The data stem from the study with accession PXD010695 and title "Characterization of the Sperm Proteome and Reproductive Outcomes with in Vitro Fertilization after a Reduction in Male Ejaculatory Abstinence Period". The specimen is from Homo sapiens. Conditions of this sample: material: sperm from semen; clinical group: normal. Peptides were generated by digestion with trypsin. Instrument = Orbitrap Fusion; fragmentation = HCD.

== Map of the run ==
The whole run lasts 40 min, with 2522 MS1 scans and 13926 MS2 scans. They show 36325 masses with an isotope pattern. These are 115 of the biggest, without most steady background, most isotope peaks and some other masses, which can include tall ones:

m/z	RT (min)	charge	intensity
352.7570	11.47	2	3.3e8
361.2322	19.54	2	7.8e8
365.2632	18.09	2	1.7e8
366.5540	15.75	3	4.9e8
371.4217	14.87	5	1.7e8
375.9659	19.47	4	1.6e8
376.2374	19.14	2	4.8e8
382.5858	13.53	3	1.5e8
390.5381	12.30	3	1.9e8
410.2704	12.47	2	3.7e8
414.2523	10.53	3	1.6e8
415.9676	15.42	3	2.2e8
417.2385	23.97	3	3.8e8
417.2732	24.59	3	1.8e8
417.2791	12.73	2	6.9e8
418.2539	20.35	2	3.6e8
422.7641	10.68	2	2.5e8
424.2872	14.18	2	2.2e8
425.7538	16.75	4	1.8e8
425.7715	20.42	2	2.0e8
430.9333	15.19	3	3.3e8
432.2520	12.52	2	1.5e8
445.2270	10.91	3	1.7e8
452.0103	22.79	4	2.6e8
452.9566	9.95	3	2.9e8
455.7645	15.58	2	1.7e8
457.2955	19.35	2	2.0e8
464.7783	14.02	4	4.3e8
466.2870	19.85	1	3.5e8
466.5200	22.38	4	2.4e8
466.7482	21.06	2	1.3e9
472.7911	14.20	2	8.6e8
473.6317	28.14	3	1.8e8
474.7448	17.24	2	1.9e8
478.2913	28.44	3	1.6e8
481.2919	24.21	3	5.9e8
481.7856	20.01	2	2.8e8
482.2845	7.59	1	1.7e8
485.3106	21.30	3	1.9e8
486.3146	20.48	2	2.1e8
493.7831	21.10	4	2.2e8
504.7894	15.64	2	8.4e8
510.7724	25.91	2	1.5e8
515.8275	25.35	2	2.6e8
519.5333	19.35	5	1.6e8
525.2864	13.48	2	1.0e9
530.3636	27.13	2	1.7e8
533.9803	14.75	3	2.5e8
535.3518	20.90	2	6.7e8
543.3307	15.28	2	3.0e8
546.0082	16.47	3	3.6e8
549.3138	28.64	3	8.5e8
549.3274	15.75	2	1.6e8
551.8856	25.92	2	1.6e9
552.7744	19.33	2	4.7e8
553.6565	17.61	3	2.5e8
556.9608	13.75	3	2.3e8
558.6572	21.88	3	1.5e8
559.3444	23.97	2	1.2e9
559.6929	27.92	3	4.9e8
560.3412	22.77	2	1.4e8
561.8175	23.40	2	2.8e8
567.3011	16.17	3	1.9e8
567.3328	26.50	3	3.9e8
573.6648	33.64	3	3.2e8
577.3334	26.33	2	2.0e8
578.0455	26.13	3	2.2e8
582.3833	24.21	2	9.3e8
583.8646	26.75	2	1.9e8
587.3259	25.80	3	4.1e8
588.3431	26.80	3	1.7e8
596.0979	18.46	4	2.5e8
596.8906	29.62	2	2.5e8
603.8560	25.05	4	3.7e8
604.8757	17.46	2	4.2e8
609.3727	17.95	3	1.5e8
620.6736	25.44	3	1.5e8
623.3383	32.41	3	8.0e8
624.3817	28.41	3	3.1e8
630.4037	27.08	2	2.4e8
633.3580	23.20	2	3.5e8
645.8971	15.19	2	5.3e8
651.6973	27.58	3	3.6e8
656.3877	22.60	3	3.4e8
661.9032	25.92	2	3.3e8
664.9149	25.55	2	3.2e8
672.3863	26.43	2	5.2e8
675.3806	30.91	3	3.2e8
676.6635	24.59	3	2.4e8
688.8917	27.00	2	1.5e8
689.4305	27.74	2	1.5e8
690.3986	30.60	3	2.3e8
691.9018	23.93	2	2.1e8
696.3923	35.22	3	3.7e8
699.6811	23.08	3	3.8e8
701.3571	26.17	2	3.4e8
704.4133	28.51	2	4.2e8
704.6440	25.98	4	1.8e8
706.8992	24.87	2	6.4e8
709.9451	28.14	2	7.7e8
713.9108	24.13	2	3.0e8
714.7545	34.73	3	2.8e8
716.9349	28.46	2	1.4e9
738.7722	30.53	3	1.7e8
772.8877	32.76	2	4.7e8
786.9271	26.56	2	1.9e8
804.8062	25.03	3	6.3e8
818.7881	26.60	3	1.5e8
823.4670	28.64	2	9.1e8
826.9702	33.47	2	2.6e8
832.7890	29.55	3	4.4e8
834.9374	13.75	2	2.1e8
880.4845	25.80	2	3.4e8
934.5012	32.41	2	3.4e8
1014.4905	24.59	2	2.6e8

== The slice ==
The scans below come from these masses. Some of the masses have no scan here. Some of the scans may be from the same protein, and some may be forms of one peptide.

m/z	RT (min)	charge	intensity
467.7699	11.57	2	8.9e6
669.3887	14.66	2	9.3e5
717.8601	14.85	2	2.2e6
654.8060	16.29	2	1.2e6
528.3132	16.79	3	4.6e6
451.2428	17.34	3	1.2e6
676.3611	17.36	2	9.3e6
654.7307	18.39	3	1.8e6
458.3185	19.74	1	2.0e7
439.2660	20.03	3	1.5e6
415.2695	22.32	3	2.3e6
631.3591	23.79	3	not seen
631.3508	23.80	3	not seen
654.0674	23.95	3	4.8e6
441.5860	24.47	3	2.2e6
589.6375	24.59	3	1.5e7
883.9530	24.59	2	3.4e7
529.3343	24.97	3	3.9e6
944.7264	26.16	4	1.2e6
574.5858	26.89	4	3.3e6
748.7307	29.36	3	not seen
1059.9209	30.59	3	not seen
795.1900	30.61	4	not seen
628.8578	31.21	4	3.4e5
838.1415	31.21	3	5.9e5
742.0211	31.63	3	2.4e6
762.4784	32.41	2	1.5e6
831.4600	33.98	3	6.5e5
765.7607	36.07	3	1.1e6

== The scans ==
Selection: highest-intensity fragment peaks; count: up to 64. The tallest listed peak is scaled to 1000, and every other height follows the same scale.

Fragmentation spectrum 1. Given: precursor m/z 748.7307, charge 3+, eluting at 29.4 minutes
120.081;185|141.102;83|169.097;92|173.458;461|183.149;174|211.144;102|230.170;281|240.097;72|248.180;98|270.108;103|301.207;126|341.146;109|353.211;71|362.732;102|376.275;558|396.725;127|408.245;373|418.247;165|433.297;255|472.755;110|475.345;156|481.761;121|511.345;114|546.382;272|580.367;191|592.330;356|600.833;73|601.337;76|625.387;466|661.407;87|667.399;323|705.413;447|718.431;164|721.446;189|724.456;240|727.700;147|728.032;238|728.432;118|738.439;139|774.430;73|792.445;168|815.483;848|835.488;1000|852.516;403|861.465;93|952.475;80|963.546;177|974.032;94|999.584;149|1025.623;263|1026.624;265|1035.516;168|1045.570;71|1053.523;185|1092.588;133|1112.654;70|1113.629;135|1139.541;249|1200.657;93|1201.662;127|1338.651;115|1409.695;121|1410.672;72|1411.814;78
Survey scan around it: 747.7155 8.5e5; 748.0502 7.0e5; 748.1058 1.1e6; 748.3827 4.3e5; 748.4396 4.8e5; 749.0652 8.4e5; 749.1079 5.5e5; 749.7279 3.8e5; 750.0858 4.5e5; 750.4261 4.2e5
Annotation: 120.081 [F immonium], 230.170 [whole tag], 376.275 [y1], 418.247 [y6²⁺], 433.297 [y2], 580.367 [y3], 592.330 [b4], 667.399 [y4], 705.413 [b5], 738.439 [y5], 774.430 [b6-H2O], 792.445 [b6], 835.488 [y6], 952.475 [b7], 963.546 [y8], 1035.516 [b8-H2O], 1053.523 [b8], 1092.588 [y9], 1338.651 [b11], 1409.695 [b12]
Leading candidate: [TMT6plex]-GFSAISC[Carbamidomethyl]TVEGAPASFGK[TMT6plex] (confidence 99%)

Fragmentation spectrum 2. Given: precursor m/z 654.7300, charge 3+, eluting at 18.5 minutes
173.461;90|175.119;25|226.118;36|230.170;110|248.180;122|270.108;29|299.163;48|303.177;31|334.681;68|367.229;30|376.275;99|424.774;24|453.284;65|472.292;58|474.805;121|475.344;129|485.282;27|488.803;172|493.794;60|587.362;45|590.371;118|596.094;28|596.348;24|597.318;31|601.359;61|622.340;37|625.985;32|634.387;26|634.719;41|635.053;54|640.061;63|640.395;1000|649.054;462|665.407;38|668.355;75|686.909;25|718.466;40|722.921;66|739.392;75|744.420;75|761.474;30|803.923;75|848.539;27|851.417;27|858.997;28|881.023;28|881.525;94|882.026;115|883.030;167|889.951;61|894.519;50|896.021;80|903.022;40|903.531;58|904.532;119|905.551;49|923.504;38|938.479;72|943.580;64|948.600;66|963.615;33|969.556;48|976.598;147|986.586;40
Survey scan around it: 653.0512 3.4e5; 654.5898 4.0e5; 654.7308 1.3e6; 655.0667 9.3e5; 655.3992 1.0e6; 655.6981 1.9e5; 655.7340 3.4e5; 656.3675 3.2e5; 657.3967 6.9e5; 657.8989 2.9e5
Annotation: -
Leading candidate: none found

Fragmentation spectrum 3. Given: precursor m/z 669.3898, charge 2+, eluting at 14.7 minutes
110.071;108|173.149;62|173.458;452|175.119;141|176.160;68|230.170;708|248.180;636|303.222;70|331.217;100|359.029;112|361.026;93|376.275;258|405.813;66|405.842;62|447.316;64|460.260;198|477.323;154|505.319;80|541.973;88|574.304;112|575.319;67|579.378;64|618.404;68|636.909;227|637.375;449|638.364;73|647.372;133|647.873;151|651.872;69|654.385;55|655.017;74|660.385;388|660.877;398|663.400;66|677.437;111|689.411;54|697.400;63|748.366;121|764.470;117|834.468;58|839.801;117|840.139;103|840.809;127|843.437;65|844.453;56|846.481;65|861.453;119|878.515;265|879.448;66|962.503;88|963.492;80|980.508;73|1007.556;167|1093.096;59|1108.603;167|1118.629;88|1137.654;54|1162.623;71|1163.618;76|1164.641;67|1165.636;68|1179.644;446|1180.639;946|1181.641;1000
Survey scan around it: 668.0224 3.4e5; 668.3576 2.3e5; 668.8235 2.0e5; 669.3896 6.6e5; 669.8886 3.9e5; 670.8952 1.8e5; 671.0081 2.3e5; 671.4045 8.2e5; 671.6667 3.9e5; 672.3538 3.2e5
Annotation: 230.170 [whole tag], 303.222 [a1], 331.217 [b1], 376.275 [y1], 460.260 [b2], 477.323 [y2], 574.304 [b3], 660.385 [prec-H2O²⁺], 660.877 [prec-NH3²⁺], 677.437 [y4], 748.366 [b5], 764.470 [y5], 843.437 [b6-H2O], 861.453 [b6], 878.515 [y6], 962.503 [b7], 1007.556 [y7]
Leading candidate: [TMT6plex]-TENSSLTK[TMT6plex] (confidence 99%)

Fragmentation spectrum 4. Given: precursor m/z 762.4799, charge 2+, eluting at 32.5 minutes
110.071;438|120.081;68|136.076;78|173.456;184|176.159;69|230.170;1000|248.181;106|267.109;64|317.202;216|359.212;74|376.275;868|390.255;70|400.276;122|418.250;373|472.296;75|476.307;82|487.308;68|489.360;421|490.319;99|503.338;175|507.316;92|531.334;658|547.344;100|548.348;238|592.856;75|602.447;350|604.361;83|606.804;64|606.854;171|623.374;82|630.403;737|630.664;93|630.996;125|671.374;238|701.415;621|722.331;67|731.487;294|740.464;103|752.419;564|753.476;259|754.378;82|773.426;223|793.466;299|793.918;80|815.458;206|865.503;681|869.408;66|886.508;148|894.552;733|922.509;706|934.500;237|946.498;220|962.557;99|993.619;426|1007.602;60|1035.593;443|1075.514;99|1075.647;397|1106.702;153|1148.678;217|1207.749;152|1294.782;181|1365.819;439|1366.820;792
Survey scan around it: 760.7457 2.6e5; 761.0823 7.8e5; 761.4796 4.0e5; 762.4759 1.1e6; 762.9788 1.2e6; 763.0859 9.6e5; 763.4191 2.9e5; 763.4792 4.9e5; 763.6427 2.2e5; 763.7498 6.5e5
Annotation: 136.076 [Y immonium], 230.170 [whole tag], 317.202 [b1], 376.275 [y1], 390.255 [a2], 418.250 [b2], 489.360 [y2], 503.338 [a3], 531.334 [b3], 602.447 [y3], 630.403 [b4], 731.487 [y4], 753.476 [prec-H2O²⁺], 793.466 [b5], 894.552 [y5], 922.509 [b6], 993.619 [y6], 1007.602 [a7], 1035.593 [b7], 1106.702 [y7], 1148.678 [b8], 1207.749 [y8]
Leading candidate: [TMT6plex]-STIVYEILK[TMT6plex] (confidence 99%)

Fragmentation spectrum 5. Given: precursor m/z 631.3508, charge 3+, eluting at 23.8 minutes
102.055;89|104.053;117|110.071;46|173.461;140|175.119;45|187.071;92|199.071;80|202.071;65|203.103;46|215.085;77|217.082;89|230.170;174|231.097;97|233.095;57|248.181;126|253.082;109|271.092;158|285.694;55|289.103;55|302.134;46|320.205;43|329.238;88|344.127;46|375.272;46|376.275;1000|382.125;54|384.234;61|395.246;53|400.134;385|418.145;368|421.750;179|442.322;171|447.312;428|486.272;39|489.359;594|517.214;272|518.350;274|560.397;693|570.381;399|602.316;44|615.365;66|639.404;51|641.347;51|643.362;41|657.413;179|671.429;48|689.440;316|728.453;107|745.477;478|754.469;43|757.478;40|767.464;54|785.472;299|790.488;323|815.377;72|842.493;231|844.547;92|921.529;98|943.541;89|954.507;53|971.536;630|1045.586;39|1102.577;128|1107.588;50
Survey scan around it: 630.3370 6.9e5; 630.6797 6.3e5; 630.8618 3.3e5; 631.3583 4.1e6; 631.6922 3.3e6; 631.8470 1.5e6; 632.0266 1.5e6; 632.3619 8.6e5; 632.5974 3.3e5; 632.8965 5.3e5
Annotation: 102.055 [E immonium], 104.053 [M immonium], 187.071 [int GE], 203.103 [int TE-CO], 215.085 [int MT-H2O], 230.170 [whole tag], 231.097 [int TE], 233.095 [int MT], 302.134 [int TEA], 329.238 [b1], 376.275 [y1], 442.322 [b2], 489.359 [y2], 560.397 [y3], 570.381 [b3], 639.404 [b4-H2O], 657.413 [b4], 671.429 [y4-H2O], 689.440 [y4], 757.478 [a5], 767.464 [b5-H2O], 785.472 [b5], 790.488 [y5], 842.493 [b6], 921.529 [y6], 943.541 [a7], 954.507 [b7-NH3], 971.536 [b7], 1102.577 [b8], 1107.588 [y8]
Leading candidate: [TMT6plex]-VLQSQGEMTEAIK[TMT6plex] (confidence 90%)

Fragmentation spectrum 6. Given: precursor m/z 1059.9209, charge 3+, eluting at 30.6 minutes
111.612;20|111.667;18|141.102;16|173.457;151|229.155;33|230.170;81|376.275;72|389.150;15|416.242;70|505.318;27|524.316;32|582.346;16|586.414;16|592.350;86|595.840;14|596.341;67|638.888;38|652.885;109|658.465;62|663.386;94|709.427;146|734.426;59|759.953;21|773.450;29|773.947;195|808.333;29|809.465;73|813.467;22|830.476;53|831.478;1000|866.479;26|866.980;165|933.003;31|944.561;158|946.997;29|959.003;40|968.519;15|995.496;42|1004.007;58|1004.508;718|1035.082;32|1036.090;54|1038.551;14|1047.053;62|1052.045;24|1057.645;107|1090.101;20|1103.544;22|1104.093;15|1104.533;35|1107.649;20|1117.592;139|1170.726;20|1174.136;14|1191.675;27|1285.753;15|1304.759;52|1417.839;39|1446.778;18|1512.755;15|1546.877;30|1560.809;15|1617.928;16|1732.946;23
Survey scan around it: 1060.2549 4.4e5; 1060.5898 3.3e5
Annotation: 230.170 [whole tag], 376.275 [y1], 389.150 [int C[Carbamidomethyl]DI], 416.242 [y6²⁺], 505.318 [y2], 524.316 [b5²⁺], 592.350 [y3], 596.341 [b7²⁺], 652.885 [b8²⁺], 658.465 [b2], 663.386 [y4], 709.427 [b9²⁺], 734.426 [y5], 773.947 [b10²⁺], 809.465 [b11²⁺], 813.467 [y6-H2O], 831.478 [y6], 866.980 [b12²⁺], 944.561 [y7], 946.997 [b13²⁺], 995.496 [b14-H2O²⁺], 1004.508 [b14²⁺], 1052.045 [b15-H2O²⁺], 1057.645 [y8], 1117.592 [b16²⁺], 1170.726 [y9], 1174.136 [b17²⁺], 1191.675 [b7], 1285.753 [y10], 1304.759 [b8], 1417.839 [b9], 1546.877 [b10], 1560.809 [y12], 1617.928 [b11], 1732.946 [b12]
Leading candidate: [TMT6plex]-AK[TMT6plex]PYEGSILEADC[Carbamidomethyl]DILIPAASEK[TMT6plex] (confidence 99%)

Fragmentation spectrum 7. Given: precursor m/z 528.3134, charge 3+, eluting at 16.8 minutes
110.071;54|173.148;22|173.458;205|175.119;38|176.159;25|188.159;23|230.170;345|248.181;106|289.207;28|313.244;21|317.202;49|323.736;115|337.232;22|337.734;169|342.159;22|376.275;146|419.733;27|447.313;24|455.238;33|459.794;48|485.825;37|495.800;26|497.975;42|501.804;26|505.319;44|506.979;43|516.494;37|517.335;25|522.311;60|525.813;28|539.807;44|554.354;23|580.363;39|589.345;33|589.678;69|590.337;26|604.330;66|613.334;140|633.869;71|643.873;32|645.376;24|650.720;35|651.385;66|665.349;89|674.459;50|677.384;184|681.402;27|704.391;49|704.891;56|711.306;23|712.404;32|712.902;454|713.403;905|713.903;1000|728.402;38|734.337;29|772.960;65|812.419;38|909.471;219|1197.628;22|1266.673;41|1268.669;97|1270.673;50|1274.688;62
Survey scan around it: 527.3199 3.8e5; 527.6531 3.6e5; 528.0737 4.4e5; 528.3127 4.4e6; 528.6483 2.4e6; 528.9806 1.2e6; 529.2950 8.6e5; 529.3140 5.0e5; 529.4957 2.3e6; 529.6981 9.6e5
Annotation: 230.170 [whole tag], 289.207 [a1], 317.202 [b1], 337.734 [b2²⁺], 376.275 [y1], 455.238 [y5²⁺], 459.794 [b4²⁺], 505.319 [y2], 522.311 [prec-H2O³⁺], 539.807 [b5²⁺], 604.330 [b6²⁺], 633.869 [y6²⁺], 665.349 [y3], 674.459 [b2], 812.419 [y4], 909.471 [y5]
Leading candidate: [TMT6plex]-SK[TMT6plex]PFC[Carbamidomethyl]EK[TMT6plex] (confidence 99%)

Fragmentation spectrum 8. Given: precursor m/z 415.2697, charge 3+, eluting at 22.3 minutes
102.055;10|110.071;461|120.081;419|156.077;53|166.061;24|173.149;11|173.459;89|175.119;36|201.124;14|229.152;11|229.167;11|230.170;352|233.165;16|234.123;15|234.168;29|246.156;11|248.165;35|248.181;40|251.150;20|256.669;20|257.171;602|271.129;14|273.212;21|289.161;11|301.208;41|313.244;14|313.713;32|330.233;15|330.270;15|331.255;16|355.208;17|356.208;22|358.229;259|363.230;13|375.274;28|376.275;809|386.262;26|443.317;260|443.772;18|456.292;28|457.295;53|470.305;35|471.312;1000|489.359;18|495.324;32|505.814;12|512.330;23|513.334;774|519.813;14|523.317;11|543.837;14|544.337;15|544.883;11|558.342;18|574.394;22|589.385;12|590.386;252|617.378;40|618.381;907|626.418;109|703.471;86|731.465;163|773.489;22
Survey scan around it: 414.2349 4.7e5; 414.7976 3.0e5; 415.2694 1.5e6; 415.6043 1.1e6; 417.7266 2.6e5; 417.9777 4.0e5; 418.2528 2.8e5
Annotation: 110.071 [H immonium], 120.081 [F immonium], 230.170 [whole tag], 251.150 [int IH], 257.171 [y2²⁺], 273.212 [a1], 301.208 [b1], 313.713 [y3²⁺], 330.233 [a2], 358.229 [b2], 376.275 [y1], 443.317 [a3], 471.312 [b3], 495.324 [y2-H2O], 513.334 [y2], 590.386 [a4], 618.381 [b4], 626.418 [y3], 703.471 [a5], 731.465 [b5], 773.489 [y4]
Leading candidate: [TMT6plex]-AGLFIHK[TMT6plex] (confidence 99%)

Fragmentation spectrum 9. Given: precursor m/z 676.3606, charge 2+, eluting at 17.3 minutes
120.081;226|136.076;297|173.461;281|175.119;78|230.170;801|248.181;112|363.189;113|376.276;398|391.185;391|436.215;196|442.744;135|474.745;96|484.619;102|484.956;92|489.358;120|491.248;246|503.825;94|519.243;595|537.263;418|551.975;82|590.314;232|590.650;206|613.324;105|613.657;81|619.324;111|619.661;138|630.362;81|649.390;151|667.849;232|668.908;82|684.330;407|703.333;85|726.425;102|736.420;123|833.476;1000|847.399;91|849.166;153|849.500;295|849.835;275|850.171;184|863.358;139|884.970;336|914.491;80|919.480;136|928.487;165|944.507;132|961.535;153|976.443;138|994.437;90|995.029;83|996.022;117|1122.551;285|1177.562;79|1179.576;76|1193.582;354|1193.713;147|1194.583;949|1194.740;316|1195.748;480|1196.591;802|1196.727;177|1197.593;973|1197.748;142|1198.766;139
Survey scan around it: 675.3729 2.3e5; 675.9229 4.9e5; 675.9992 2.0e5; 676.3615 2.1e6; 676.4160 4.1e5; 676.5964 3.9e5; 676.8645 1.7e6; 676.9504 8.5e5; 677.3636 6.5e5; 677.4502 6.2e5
Annotation: 230.170 [whole tag], 376.276 [y1], 489.358 [y2], 491.248 [a2], 519.243 [b2], 649.390 [y3], 667.849 [prec-NH3²⁺], 703.333 [b4], 736.420 [y4], 833.476 [y5], 863.358 [b5], 944.507 [y6-H2O], 976.443 [b6]
Leading candidate: [TMT6plex]-C[Carbamidomethyl]Q[Deamidated]PSC[Carbamidomethyl]LK[TMT6plex] (confidence 99%)

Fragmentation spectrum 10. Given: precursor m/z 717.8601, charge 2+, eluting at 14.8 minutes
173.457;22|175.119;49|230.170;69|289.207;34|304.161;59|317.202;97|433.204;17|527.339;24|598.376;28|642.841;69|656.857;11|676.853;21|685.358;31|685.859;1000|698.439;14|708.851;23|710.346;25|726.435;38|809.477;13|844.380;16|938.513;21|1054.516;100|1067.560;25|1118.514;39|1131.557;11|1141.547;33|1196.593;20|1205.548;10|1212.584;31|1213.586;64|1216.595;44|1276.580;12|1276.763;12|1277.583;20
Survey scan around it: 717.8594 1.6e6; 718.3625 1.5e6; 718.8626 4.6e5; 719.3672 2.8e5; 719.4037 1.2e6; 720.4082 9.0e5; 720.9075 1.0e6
Annotation: 175.119 [y1], 230.170 [whole tag], 289.207 [a1], 304.161 [y2], 317.202 [b1], 433.204 [y3], 527.339 [b3], 598.376 [b4], 685.859 [prec-CH4SO²⁺], 698.439 [a5], 708.851 [prec-H2O²⁺], 726.435 [b5], 809.477 [b6-CH4SO], 844.380 [y7-CH4SO], 938.513 [b7-CH4SO], 1054.516 [y9-CH4SO], 1067.560 [b8-CH4SO], 1118.514 [y9], 1131.557 [b8], 1196.593 [b9-CH4SO]
Leading candidate: [TMT6plex]-SPLAQM[Oxidation]EEER (confidence 99%)

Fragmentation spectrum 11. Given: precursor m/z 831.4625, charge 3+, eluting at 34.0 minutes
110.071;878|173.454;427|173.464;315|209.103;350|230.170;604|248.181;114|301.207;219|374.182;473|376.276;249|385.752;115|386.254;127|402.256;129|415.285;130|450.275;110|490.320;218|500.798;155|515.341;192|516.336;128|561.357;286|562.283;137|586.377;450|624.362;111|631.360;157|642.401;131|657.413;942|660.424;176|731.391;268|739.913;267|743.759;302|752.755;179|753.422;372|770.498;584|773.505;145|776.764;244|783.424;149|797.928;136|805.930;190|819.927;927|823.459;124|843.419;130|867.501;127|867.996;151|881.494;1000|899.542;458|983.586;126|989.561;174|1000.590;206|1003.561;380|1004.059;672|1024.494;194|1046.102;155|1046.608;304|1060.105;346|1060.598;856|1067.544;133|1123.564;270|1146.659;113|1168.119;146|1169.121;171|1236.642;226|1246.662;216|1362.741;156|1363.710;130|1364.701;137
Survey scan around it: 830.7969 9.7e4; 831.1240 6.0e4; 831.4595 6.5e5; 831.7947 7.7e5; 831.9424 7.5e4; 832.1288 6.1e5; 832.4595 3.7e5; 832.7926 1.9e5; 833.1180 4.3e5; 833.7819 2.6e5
Annotation: 110.071 [H immonium], 230.170 [whole tag], 301.207 [b1], 374.182 [y3], 402.256 [b2], 515.341 [b3], 516.336 [int TGK[TMT6plex]], 586.377 [b4], 631.360 [int DTGK[TMT6plex]], 657.413 [b5], 731.391 [y6], 770.498 [b6], 881.494 [b13²⁺], 899.542 [b7], 1000.590 [b8], 1003.561 [b15²⁺], 1004.059 [b15²⁺ iso1], 1060.105 [b16²⁺], 1060.598 [b16²⁺ iso1], 1246.662 [b10]
Leading candidate: [TMT6plex]-ATLAALETMDTGK[TMT6plex]PFLHAF (confidence 99%)

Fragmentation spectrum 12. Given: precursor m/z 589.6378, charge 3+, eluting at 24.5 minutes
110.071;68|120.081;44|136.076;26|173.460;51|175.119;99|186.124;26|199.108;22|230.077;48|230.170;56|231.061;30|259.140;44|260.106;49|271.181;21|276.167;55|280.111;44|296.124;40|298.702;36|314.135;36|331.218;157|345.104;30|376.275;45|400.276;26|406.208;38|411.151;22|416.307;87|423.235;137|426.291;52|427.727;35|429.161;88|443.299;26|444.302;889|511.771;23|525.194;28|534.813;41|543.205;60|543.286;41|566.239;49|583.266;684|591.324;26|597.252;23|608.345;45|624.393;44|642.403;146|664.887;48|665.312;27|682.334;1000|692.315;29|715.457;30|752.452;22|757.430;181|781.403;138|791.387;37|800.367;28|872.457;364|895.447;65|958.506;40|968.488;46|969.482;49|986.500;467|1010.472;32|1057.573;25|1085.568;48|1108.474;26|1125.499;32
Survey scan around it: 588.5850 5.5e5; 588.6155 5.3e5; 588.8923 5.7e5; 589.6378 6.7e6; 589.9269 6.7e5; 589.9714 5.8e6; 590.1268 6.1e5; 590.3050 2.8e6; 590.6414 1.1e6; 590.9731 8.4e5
Annotation: 120.081 [F immonium], 175.119 [y1], 199.108 [int PT], 230.077 [int DN], 230.170 [whole tag], 231.061 [int DD], 259.140 [y2-NH3], 260.106 [int VC[Carbamidomethyl]], 276.167 [y2], 296.124 [int PTD-H2O], 314.135 [int PTD], 331.218 [b1], 345.104 [int DDN], 406.208 [y3-NH3], 416.307 [a2], 423.235 [y3], 426.291 [b2-H2O], 429.161 [int PTDD], 444.302 [b2], 543.205 [int PTDDN], 566.239 [y4-NH3], 583.266 [y4], 624.393 [b4-H2O], 642.403 [b4], 665.312 [y5-NH3], 682.334 [y5], 757.430 [b5], 781.403 [y6], 872.457 [b6], 895.447 [y7], 958.506 [a7], 968.488 [b7-H2O], 986.500 [b7], 1010.472 [y8], 1057.573 [a8], 1085.568 [b8], 1108.474 [y9-NH3], 1125.499 [y9]
Leading candidate: [TMT6plex]-TIPTDDNVVC[Carbamidomethyl]FTR (confidence 99%)

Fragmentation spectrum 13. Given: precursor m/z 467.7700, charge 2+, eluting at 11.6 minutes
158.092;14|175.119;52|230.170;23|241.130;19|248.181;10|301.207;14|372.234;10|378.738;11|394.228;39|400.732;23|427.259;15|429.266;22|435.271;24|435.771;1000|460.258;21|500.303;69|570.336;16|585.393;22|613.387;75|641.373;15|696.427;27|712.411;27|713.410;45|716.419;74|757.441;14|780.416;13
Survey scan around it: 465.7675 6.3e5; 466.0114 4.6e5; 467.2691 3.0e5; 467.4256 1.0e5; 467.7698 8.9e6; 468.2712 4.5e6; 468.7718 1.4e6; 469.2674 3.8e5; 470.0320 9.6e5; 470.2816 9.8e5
Annotation: -
Leading candidate: unknown

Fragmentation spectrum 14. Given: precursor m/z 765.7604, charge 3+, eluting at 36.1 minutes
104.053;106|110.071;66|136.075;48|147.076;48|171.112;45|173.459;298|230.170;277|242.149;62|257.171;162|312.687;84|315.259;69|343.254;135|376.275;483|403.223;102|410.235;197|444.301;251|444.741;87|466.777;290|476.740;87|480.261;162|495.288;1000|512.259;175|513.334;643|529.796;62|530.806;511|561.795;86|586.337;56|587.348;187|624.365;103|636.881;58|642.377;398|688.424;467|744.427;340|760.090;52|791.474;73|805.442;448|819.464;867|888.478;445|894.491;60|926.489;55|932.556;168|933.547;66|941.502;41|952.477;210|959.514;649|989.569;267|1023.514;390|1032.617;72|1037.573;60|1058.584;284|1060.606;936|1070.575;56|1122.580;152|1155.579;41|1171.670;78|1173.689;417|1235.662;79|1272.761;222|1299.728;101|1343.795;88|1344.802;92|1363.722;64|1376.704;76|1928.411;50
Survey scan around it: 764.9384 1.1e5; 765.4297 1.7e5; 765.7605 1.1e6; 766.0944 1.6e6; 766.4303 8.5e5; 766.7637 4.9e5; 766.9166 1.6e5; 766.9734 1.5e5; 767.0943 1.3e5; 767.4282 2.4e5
Annotation: 104.053 [M immonium], 110.071 [H immonium], 136.075 [Y immonium], 171.112 [int LG], 230.170 [whole tag], 242.149 [int LGA], 257.171 [y2²⁺], 312.687 [y3-H2O²⁺], 315.259 [a1], 343.254 [b1], 376.275 [y1], 403.223 [y4²⁺], 444.301 [b2], 444.741 [y5-CH4SO²⁺], 476.740 [y5²⁺], 480.261 [y6-CH4SO²⁺], 512.259 [y6²⁺], 513.334 [y2], 529.796 [y7-CH4SO²⁺], 561.795 [y7²⁺], 624.365 [y3-H2O], 642.377 [y3], 688.424 [b4], 744.427 [prec-CH4SO³⁺], 760.090 [prec-NH3³⁺], 805.442 [y4], 819.464 [b5], 888.478 [y5-CH4SO], 894.491 [y14-CH4SO²⁺], 926.489 [y14²⁺], 932.556 [b6], 952.477 [y5], 959.514 [y6-CH4SO], 989.569 [b7], 1023.514 [y6], 1032.617 [a8], 1058.584 [y7-CH4SO], 1060.606 [b8], 1122.580 [y7], 1171.670 [y8-CH4SO], 1173.689 [b9], 1235.662 [y8], 1272.761 [b10], 1299.728 [y10-CH4SO], 1343.795 [b11], 1344.802 [b11 iso1], 1363.722 [y10]
Leading candidate: [TMT6plex]-LTPFMLGALVAM[Oxidation]YEHK[TMT6plex] (confidence 99%)

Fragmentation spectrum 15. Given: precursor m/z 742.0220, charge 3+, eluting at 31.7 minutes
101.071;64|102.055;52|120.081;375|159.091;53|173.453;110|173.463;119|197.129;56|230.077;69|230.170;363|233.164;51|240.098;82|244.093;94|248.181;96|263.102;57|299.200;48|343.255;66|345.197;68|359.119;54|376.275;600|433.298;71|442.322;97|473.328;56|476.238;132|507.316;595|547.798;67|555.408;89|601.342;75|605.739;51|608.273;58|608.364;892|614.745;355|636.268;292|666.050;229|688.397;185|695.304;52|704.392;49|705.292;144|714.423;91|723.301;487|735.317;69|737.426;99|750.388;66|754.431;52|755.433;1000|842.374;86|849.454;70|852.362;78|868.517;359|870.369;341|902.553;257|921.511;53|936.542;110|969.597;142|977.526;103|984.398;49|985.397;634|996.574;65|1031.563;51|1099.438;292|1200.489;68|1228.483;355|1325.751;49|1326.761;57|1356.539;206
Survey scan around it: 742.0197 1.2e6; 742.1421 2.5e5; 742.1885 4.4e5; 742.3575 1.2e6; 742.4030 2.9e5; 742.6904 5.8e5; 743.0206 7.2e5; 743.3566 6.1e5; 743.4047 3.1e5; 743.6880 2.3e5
Annotation: 101.071 [Q immonium], 102.055 [E immonium], 120.081 [F immonium], 230.077 [int DN], 230.170 [whole tag], 244.093 [int NE], 263.102 [int FD], 345.197 [b1], 359.119 [int DNE], 376.275 [y1], 476.238 [b2], 507.316 [y2], 608.273 [a3], 608.364 [y3], 636.268 [b3], 695.304 [a4], 705.292 [b4-H2O], 723.301 [b4], 737.426 [y4-H2O], 755.433 [y4], 842.374 [a5], 852.362 [b5-H2O], 868.517 [y5], 870.369 [b5], 985.397 [b6], 996.574 [y6], 1099.438 [b7], 1200.489 [a8], 1228.483 [b8], 1356.539 [b9]
Leading candidate: [TMT6plex]-DMC[Carbamidomethyl]SFDNEQLFTMK[TMT6plex] (confidence 99%)

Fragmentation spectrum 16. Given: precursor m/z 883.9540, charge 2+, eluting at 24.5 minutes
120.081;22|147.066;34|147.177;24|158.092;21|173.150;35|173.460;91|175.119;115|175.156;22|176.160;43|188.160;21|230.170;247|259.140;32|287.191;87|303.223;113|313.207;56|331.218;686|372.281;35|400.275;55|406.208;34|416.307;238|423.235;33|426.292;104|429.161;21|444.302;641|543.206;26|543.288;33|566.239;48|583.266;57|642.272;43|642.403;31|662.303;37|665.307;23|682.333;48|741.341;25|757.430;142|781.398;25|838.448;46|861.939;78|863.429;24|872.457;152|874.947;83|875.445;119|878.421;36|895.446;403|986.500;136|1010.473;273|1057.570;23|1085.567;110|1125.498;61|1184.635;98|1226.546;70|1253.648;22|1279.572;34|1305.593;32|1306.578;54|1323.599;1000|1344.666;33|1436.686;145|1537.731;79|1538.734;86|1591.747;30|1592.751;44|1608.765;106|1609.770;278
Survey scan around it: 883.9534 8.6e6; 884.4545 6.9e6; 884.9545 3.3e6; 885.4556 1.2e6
Same neutral mass as scan 12, at another charge and at about the same time. The peaks in common include that scan's y1, y3, y4, y5, y6, y7, y8 and y9.
Annotation: 120.081 [F immonium], 158.092 [y1-NH3], 175.119 [y1], 230.170 [whole tag], 259.140 [y2-NH3], 303.223 [a1], 331.218 [b1], 406.208 [y3-NH3], 416.307 [a2], 423.235 [y3], 426.292 [b2-H2O], 429.161 [int PTDD], 444.302 [b2], 543.206 [int PTDDN], 566.239 [y4-NH3], 583.266 [y4], 642.272 [int PTDDNV], 642.403 [b4], 662.303 [y11²⁺], 665.307 [y5-NH3], 682.333 [y5], 757.430 [b5], 781.398 [y6], 872.457 [b6], 874.947 [prec-H2O²⁺], 875.445 [prec-NH3²⁺], 878.421 [y7-NH3], 895.446 [y7], 986.500 [b7], 1010.473 [y8], 1057.570 [a8], 1085.567 [b8], 1125.498 [y9], 1184.635 [b9], 1226.546 [y10], 1305.593 [y11-H2O], 1306.578 [y11-NH3], 1323.599 [y11], 1344.666 [b10], 1436.686 [y12]
Leading candidate: [TMT6plex]-TIPTDDNVVC[Carbamidomethyl]FTR (confidence 99%)

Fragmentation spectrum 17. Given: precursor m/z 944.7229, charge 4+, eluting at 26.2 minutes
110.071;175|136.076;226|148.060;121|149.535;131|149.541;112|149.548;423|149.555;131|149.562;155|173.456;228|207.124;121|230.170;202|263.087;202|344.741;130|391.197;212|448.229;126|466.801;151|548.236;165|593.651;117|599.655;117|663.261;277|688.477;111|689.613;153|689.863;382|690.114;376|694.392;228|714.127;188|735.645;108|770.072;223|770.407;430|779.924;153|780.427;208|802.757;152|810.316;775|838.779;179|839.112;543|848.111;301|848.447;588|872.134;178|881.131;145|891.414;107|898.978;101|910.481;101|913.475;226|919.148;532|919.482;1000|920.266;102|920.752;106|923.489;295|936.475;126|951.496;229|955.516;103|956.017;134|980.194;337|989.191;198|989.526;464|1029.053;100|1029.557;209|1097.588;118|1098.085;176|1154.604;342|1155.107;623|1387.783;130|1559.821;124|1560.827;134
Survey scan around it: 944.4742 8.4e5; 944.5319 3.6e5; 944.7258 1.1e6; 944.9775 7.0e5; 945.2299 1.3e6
Annotation: 110.071 [H immonium], 136.076 [Y immonium], 148.060 [y1], 230.170 [whole tag], 263.087 [y2], 344.741 [b2²⁺], 448.229 [int NPHV], 466.801 [b4²⁺], 548.236 [int PTGYE], 599.655 [b12³⁺], 663.261 [int PTGYED], 688.477 [b2], 694.392 [b8²⁺], 770.072 [b16³⁺], 770.407 [b16³⁺ iso1], 779.924 [b10²⁺], 780.427 [b10²⁺ iso1], 810.316 [y7], 848.111 [b18³⁺], 848.447 [b11²⁺], 881.131 [b19³⁺], 898.978 [b12²⁺], 919.148 [b20³⁺], 919.482 [b20³⁺ iso1], 951.496 [b21³⁺], 955.516 [b13²⁺], 956.017 [b13²⁺ iso1], 989.191 [b22³⁺], 989.526 [b22³⁺ iso1], 1029.053 [b14²⁺], 1029.557 [b14²⁺ iso1], 1097.588 [b15²⁺], 1098.085 [b15²⁺ iso1], 1154.604 [b16²⁺], 1155.107 [b16²⁺ iso1], 1387.783 [b8]
Leading candidate: [TMT6plex]-TK[TMT6plex]PFPWGDGNHTLFHNPHVNPLPTGYEDE selected as M+1 (confidence 45%); or [TMT6plex]-TK[TMT6plex]PFPWGDGNHTLFHNPHVN[Deamidated]PLPTGYEDE (confidence 25%); or [TMT6plex]-TK[TMT6plex]PFPWGDGNHTLFHN[Deamidated]PHVNPLPTGYEDE (confidence 20%); or other (confidence 10%)

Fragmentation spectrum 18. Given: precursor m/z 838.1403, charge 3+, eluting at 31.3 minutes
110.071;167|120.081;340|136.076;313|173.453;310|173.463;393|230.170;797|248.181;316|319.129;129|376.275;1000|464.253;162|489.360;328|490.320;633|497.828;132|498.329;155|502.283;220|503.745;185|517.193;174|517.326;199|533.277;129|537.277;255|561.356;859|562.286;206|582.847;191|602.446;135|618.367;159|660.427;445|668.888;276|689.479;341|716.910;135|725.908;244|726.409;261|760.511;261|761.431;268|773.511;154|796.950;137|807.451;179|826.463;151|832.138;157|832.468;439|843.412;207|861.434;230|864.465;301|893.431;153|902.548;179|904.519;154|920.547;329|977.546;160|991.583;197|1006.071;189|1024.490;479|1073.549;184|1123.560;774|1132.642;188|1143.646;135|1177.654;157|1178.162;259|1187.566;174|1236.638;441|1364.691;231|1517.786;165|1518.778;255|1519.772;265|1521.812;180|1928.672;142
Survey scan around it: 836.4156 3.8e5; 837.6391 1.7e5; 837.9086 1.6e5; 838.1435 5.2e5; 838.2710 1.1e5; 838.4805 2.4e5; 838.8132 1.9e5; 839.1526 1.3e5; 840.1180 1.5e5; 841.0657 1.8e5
Annotation: 120.081 [F immonium], 230.170 [whole tag], 376.275 [y1], 489.360 [y2], 517.326 [b5²⁺], 582.847 [b6²⁺], 602.446 [y3], 618.367 [b7²⁺], 668.888 [b8²⁺], 689.479 [y4], 716.910 [b9-H2O²⁺], 725.908 [b9²⁺], 726.409 [b9²⁺ iso1], 760.511 [y5], 761.431 [b10²⁺], 796.950 [b11²⁺], 832.138 [prec-H2O³⁺], 832.468 [prec-NH3³⁺], 920.547 [y6], 991.583 [y7]
Leading candidate: [TMT6plex]-K[TMT6plex]LAFDMATNAAC[Carbamidomethyl]ASLLK[TMT6plex] (confidence 90%)
Likely also present: [TMT6plex]-STDSC[Carbamidomethyl]LFFIK[TMT6plex], 2+, precursor 838.46. Ions: 533.277 [b3], 893.431 [b6], 1143.646 [y7], 1187.566 [b8]

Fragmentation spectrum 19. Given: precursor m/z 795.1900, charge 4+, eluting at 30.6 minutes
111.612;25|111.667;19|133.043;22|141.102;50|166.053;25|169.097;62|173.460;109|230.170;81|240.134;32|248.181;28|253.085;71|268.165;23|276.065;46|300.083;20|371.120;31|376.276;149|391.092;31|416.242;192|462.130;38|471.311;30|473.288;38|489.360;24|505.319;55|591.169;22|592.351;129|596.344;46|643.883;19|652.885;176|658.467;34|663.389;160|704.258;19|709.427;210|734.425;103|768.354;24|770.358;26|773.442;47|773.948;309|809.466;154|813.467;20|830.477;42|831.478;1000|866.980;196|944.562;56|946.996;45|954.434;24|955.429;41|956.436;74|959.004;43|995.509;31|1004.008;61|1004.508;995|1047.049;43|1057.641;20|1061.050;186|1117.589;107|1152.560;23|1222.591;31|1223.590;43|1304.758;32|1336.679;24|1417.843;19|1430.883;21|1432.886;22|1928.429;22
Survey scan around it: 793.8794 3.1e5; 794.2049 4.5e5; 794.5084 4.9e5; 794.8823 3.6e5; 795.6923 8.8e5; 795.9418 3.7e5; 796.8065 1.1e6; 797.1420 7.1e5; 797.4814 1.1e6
Same neutral mass as scan 6, at another charge and at about the same time. Recurring here: that scan's y2, y3, y4, y5, y6, y6²⁺, y7 and y8.
Annotation: 133.043 [C(cam) immonium], 141.102 [int PA-CO], 169.097 [int PA], 230.170 [whole tag], 240.134 [int PAA], 276.065 [int DC[Carbamidomethyl]], 376.276 [y1], 391.092 [int DC[Carbamidomethyl]D], 416.242 [y6²⁺], 462.130 [int ADC[Carbamidomethyl]D], 505.319 [y2], 592.351 [y3], 596.344 [b7²⁺], 643.883 [b8-H2O²⁺], 652.885 [b8²⁺], 658.467 [b2], 663.389 [y4], 709.427 [b9²⁺], 734.425 [y5], 773.948 [b10²⁺], 809.466 [b11²⁺], 813.467 [y6-H2O], 831.478 [y6], 866.980 [b12²⁺], 944.562 [y7], 946.996 [b13²⁺], 995.509 [b14-H2O²⁺], 1004.508 [b14²⁺], 1057.641 [y8], 1061.050 [b15²⁺], 1117.589 [b16²⁺], 1304.758 [b8], 1417.843 [b9]
Leading candidate: [TMT6plex]-AK[TMT6plex]PYEGSILEADC[Carbamidomethyl]DILIPAASEK[TMT6plex] (confidence 99%)

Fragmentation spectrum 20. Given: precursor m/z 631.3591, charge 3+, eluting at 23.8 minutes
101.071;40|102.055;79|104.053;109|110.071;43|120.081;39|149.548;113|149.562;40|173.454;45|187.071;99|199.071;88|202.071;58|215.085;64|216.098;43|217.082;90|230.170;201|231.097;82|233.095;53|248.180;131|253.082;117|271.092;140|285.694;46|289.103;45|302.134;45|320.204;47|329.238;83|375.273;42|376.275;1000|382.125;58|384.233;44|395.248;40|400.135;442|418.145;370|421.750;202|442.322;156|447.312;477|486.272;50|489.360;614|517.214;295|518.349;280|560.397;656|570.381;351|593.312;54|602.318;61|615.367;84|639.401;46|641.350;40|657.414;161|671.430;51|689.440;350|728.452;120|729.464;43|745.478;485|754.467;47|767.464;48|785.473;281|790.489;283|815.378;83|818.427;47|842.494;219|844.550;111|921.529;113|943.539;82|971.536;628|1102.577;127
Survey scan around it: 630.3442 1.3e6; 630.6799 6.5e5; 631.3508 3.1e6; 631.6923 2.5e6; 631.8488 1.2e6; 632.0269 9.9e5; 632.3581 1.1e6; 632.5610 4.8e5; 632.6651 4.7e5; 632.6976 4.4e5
Same precursor as scan 5 and at about the same time. Shared peaks include that scan's b7, b8, y1, y2, y3, y4, y5 and y6.
Annotation: 101.071 [Q immonium], 102.055 [E immonium], 104.053 [M immonium], 187.071 [int GE], 215.085 [int MT-H2O], 216.098 [int QS], 230.170 [whole tag], 231.097 [int TE], 233.095 [int MT], 302.134 [int TEA], 329.238 [b1], 376.275 [y1], 442.322 [b2], 489.360 [y2], 560.397 [y3], 570.381 [b3], 639.401 [b4-H2O], 657.414 [b4], 671.430 [y4-H2O], 689.440 [y4], 767.464 [b5-H2O], 785.473 [b5], 790.489 [y5], 842.494 [b6], 921.529 [y6], 943.539 [a7], 971.536 [b7], 1102.577 [b8]
Leading candidate: [TMT6plex]-VLQSQGEMTEAIK[TMT6plex] (confidence 99%)

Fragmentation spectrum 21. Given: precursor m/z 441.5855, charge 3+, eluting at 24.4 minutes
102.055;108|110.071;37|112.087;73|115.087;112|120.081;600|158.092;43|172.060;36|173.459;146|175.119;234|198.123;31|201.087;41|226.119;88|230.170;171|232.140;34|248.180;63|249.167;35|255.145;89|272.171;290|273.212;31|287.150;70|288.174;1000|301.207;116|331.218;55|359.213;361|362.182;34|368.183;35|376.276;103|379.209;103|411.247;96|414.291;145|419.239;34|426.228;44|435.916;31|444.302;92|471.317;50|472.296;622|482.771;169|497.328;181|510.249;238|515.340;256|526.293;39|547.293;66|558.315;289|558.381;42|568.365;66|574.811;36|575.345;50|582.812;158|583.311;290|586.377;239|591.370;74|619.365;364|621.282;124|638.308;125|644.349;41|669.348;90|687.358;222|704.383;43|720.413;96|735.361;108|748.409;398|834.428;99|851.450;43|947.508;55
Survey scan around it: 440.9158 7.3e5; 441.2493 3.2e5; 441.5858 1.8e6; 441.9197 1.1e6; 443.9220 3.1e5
Annotation: 102.055 [E immonium], 112.087 [R-NH3 immonium], 120.081 [F immonium], 158.092 [y1-NH3], 175.119 [y1], 230.170 [whole tag], 255.145 [y2-NH3], 272.171 [y2], 288.174 [y4²⁺], 331.218 [a1], 359.213 [b1], 411.247 [y3-NH3], 426.228 [y6²⁺], 444.302 [a2], 472.296 [b2], 482.771 [y7²⁺], 526.293 [b6²⁺], 558.315 [y4-NH3], 575.345 [y4], 591.370 [a3], 619.365 [b3], 687.358 [y5-NH3], 704.383 [y5], 720.413 [a4], 748.409 [b4], 834.428 [y6-NH3], 851.450 [y6], 947.508 [y7-NH3]
Leading candidate: [TMT6plex]-ELFEFRPR (confidence 99%)

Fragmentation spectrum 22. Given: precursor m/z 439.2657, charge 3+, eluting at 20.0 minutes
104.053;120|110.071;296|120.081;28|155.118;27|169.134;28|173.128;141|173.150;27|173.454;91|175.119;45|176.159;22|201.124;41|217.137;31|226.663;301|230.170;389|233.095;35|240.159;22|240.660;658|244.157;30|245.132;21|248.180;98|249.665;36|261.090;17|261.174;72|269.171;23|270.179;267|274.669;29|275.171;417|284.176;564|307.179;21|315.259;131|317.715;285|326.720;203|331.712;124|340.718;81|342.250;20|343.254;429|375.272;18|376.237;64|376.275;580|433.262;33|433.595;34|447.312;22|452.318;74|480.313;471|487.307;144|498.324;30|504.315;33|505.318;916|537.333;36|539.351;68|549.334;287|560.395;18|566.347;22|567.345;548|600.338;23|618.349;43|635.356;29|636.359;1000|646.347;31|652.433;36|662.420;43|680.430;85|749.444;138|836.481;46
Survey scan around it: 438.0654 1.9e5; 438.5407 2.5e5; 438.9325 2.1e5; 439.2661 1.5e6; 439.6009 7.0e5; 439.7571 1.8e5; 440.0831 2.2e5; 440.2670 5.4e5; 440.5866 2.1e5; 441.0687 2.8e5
Annotation: 104.053 [M immonium], 110.071 [H immonium], 173.128 [int SL-CO], 201.124 [int SL], 217.137 [int LM-CO], 230.170 [whole tag], 233.095 [int ME-CO], 240.660 [b2²⁺], 244.157 [y2-H2O²⁺], 245.132 [int LM], 261.090 [int ME], 275.171 [b3-H2O²⁺], 284.176 [b3²⁺], 315.259 [a1], 331.712 [b4-H2O²⁺], 340.718 [b4²⁺], 343.254 [b1], 376.275 [y1], 433.262 [prec-H2O³⁺], 433.595 [prec-H2O³⁺ iso1], 452.318 [a2], 480.313 [b2], 487.307 [y2-H2O], 505.318 [y2], 539.351 [a3], 549.334 [b3-H2O], 567.345 [b3], 618.349 [y3-H2O], 636.359 [y3], 652.433 [a4], 662.420 [b4-H2O], 680.430 [b4], 749.444 [y4], 836.481 [y5]
Leading candidate: [TMT6plex]-IHSLMEK[TMT6plex] (confidence 99%)

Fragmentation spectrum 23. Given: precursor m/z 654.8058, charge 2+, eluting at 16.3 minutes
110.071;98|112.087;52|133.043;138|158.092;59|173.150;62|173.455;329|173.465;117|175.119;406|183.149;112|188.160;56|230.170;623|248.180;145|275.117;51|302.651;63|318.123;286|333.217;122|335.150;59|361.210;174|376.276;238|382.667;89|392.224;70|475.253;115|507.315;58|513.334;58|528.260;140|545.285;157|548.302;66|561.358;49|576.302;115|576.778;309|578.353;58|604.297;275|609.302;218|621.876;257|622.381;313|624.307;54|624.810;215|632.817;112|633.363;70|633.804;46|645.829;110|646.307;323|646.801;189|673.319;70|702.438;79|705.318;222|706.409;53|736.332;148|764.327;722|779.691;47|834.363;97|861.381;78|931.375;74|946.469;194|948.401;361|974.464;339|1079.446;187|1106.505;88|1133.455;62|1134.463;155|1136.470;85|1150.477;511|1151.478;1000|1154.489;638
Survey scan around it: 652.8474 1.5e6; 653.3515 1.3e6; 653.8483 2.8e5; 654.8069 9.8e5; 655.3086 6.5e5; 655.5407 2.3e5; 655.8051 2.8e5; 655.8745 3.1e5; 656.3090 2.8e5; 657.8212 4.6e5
Annotation: 112.087 [R-NH3 immonium], 133.043 [C(cam) immonium], 158.092 [y1-NH3], 175.119 [y1], 230.170 [whole tag], 318.123 [y2-NH3], 333.217 [a1], 335.150 [y2], 361.210 [b1], 475.253 [b2], 528.260 [y4-NH3], 545.285 [y4], 576.302 [a3], 604.297 [b3], 705.318 [y5], 736.332 [a4], 764.327 [b4], 834.363 [y6], 861.381 [b5], 931.375 [y7-NH3], 946.469 [a6], 948.401 [y7], 974.464 [b6]
Leading candidate: [TMT6plex]-MNEC[Carbamidomethyl]PIC[Carbamidomethyl]R (confidence 99%)

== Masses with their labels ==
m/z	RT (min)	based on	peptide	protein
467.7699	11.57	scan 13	no label	-
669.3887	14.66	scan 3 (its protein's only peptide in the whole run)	[TMT6plex]-TENSSLTK[TMT6plex]	KTN1 (rests on one peptide)
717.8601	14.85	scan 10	[TMT6plex]-SPLAQM[Oxidation]EEER	SEPTIN7
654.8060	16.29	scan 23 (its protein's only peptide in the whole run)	[TMT6plex]-MNEC[Carbamidomethyl]PIC[Carbamidomethyl]R	RFFL (rests on one peptide)
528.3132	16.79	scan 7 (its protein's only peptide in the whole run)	[TMT6plex]-SK[TMT6plex]PFC[Carbamidomethyl]EK[TMT6plex]	PSMG2 (rests on one peptide)
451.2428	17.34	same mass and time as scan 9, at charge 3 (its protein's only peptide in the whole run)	[TMT6plex]-C[Carbamidomethyl]Q[Deamidated]PSC[Carbamidomethyl]LK[TMT6plex]	LELP1 (rests on one peptide)
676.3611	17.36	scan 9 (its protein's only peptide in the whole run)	[TMT6plex]-C[Carbamidomethyl]Q[Deamidated]PSC[Carbamidomethyl]LK[TMT6plex]	LELP1 (rests on one peptide)
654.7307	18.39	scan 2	no label	-
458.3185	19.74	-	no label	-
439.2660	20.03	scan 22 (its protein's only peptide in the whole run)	[TMT6plex]-IHSLMEK[TMT6plex]	DDX60 (rests on one peptide)
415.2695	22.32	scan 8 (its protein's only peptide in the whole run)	[TMT6plex]-AGLFIHK[TMT6plex]	WDR64 (rests on one peptide)
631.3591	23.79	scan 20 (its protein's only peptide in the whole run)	[TMT6plex]-VLQSQGEMTEAIK[TMT6plex]	TTC29 (rests on one peptide)
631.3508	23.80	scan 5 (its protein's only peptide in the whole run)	[TMT6plex]-VLQSQGEMTEAIK[TMT6plex]	TTC29 (rests on one peptide)
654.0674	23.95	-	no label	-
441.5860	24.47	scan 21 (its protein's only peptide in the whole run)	[TMT6plex]-ELFEFRPR	IRS2 (rests on one peptide)
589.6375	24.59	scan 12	[TMT6plex]-TIPTDDNVVC[Carbamidomethyl]FTR	ALDH1A3
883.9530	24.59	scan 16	[TMT6plex]-TIPTDDNVVC[Carbamidomethyl]FTR	ALDH1A3
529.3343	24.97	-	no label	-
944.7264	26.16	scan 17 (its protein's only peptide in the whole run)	[TMT6plex]-TK[TMT6plex]PFPWGDGNHTLFHNPHVNPLPTGYEDE selected as M+1 (modification uncertain)	COX6A1 (rests on one peptide)
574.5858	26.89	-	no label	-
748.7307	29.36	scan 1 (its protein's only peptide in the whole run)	[TMT6plex]-GFSAISC[Carbamidomethyl]TVEGAPASFGK[TMT6plex]	MVB12A (rests on one peptide)
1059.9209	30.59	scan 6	[TMT6plex]-AK[TMT6plex]PYEGSILEADC[Carbamidomethyl]DILIPAASEK[TMT6plex]	GLUD1
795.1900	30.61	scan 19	[TMT6plex]-AK[TMT6plex]PYEGSILEADC[Carbamidomethyl]DILIPAASEK[TMT6plex]	GLUD1
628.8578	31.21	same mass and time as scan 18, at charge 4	[TMT6plex]-K[TMT6plex]LAFDMATNAAC[Carbamidomethyl]ASLLK[TMT6plex]	OSTF1
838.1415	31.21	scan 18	[TMT6plex]-K[TMT6plex]LAFDMATNAAC[Carbamidomethyl]ASLLK[TMT6plex]	OSTF1
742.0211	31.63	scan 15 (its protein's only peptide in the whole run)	[TMT6plex]-DMC[Carbamidomethyl]SFDNEQLFTMK[TMT6plex]	PRKCI (rests on one peptide)
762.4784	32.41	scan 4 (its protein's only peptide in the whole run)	[TMT6plex]-STIVYEILK[TMT6plex]	ANO1 (rests on one peptide)
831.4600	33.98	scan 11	[TMT6plex]-ATLAALETMDTGK[TMT6plex]PFLHAF	ALDH1A3
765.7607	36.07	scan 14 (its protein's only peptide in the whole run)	[TMT6plex]-LTPFMLGALVAM[Oxidation]YEHK[TMT6plex]	GPI (rests on one peptide)

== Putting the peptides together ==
- Scans 11, 12 and 16: 2 peptides of Retinaldehyde dehydrogenase 3 (ALDH1A3, P47895). These scans cover residues 112-130 and 155-167 of its 512 residues.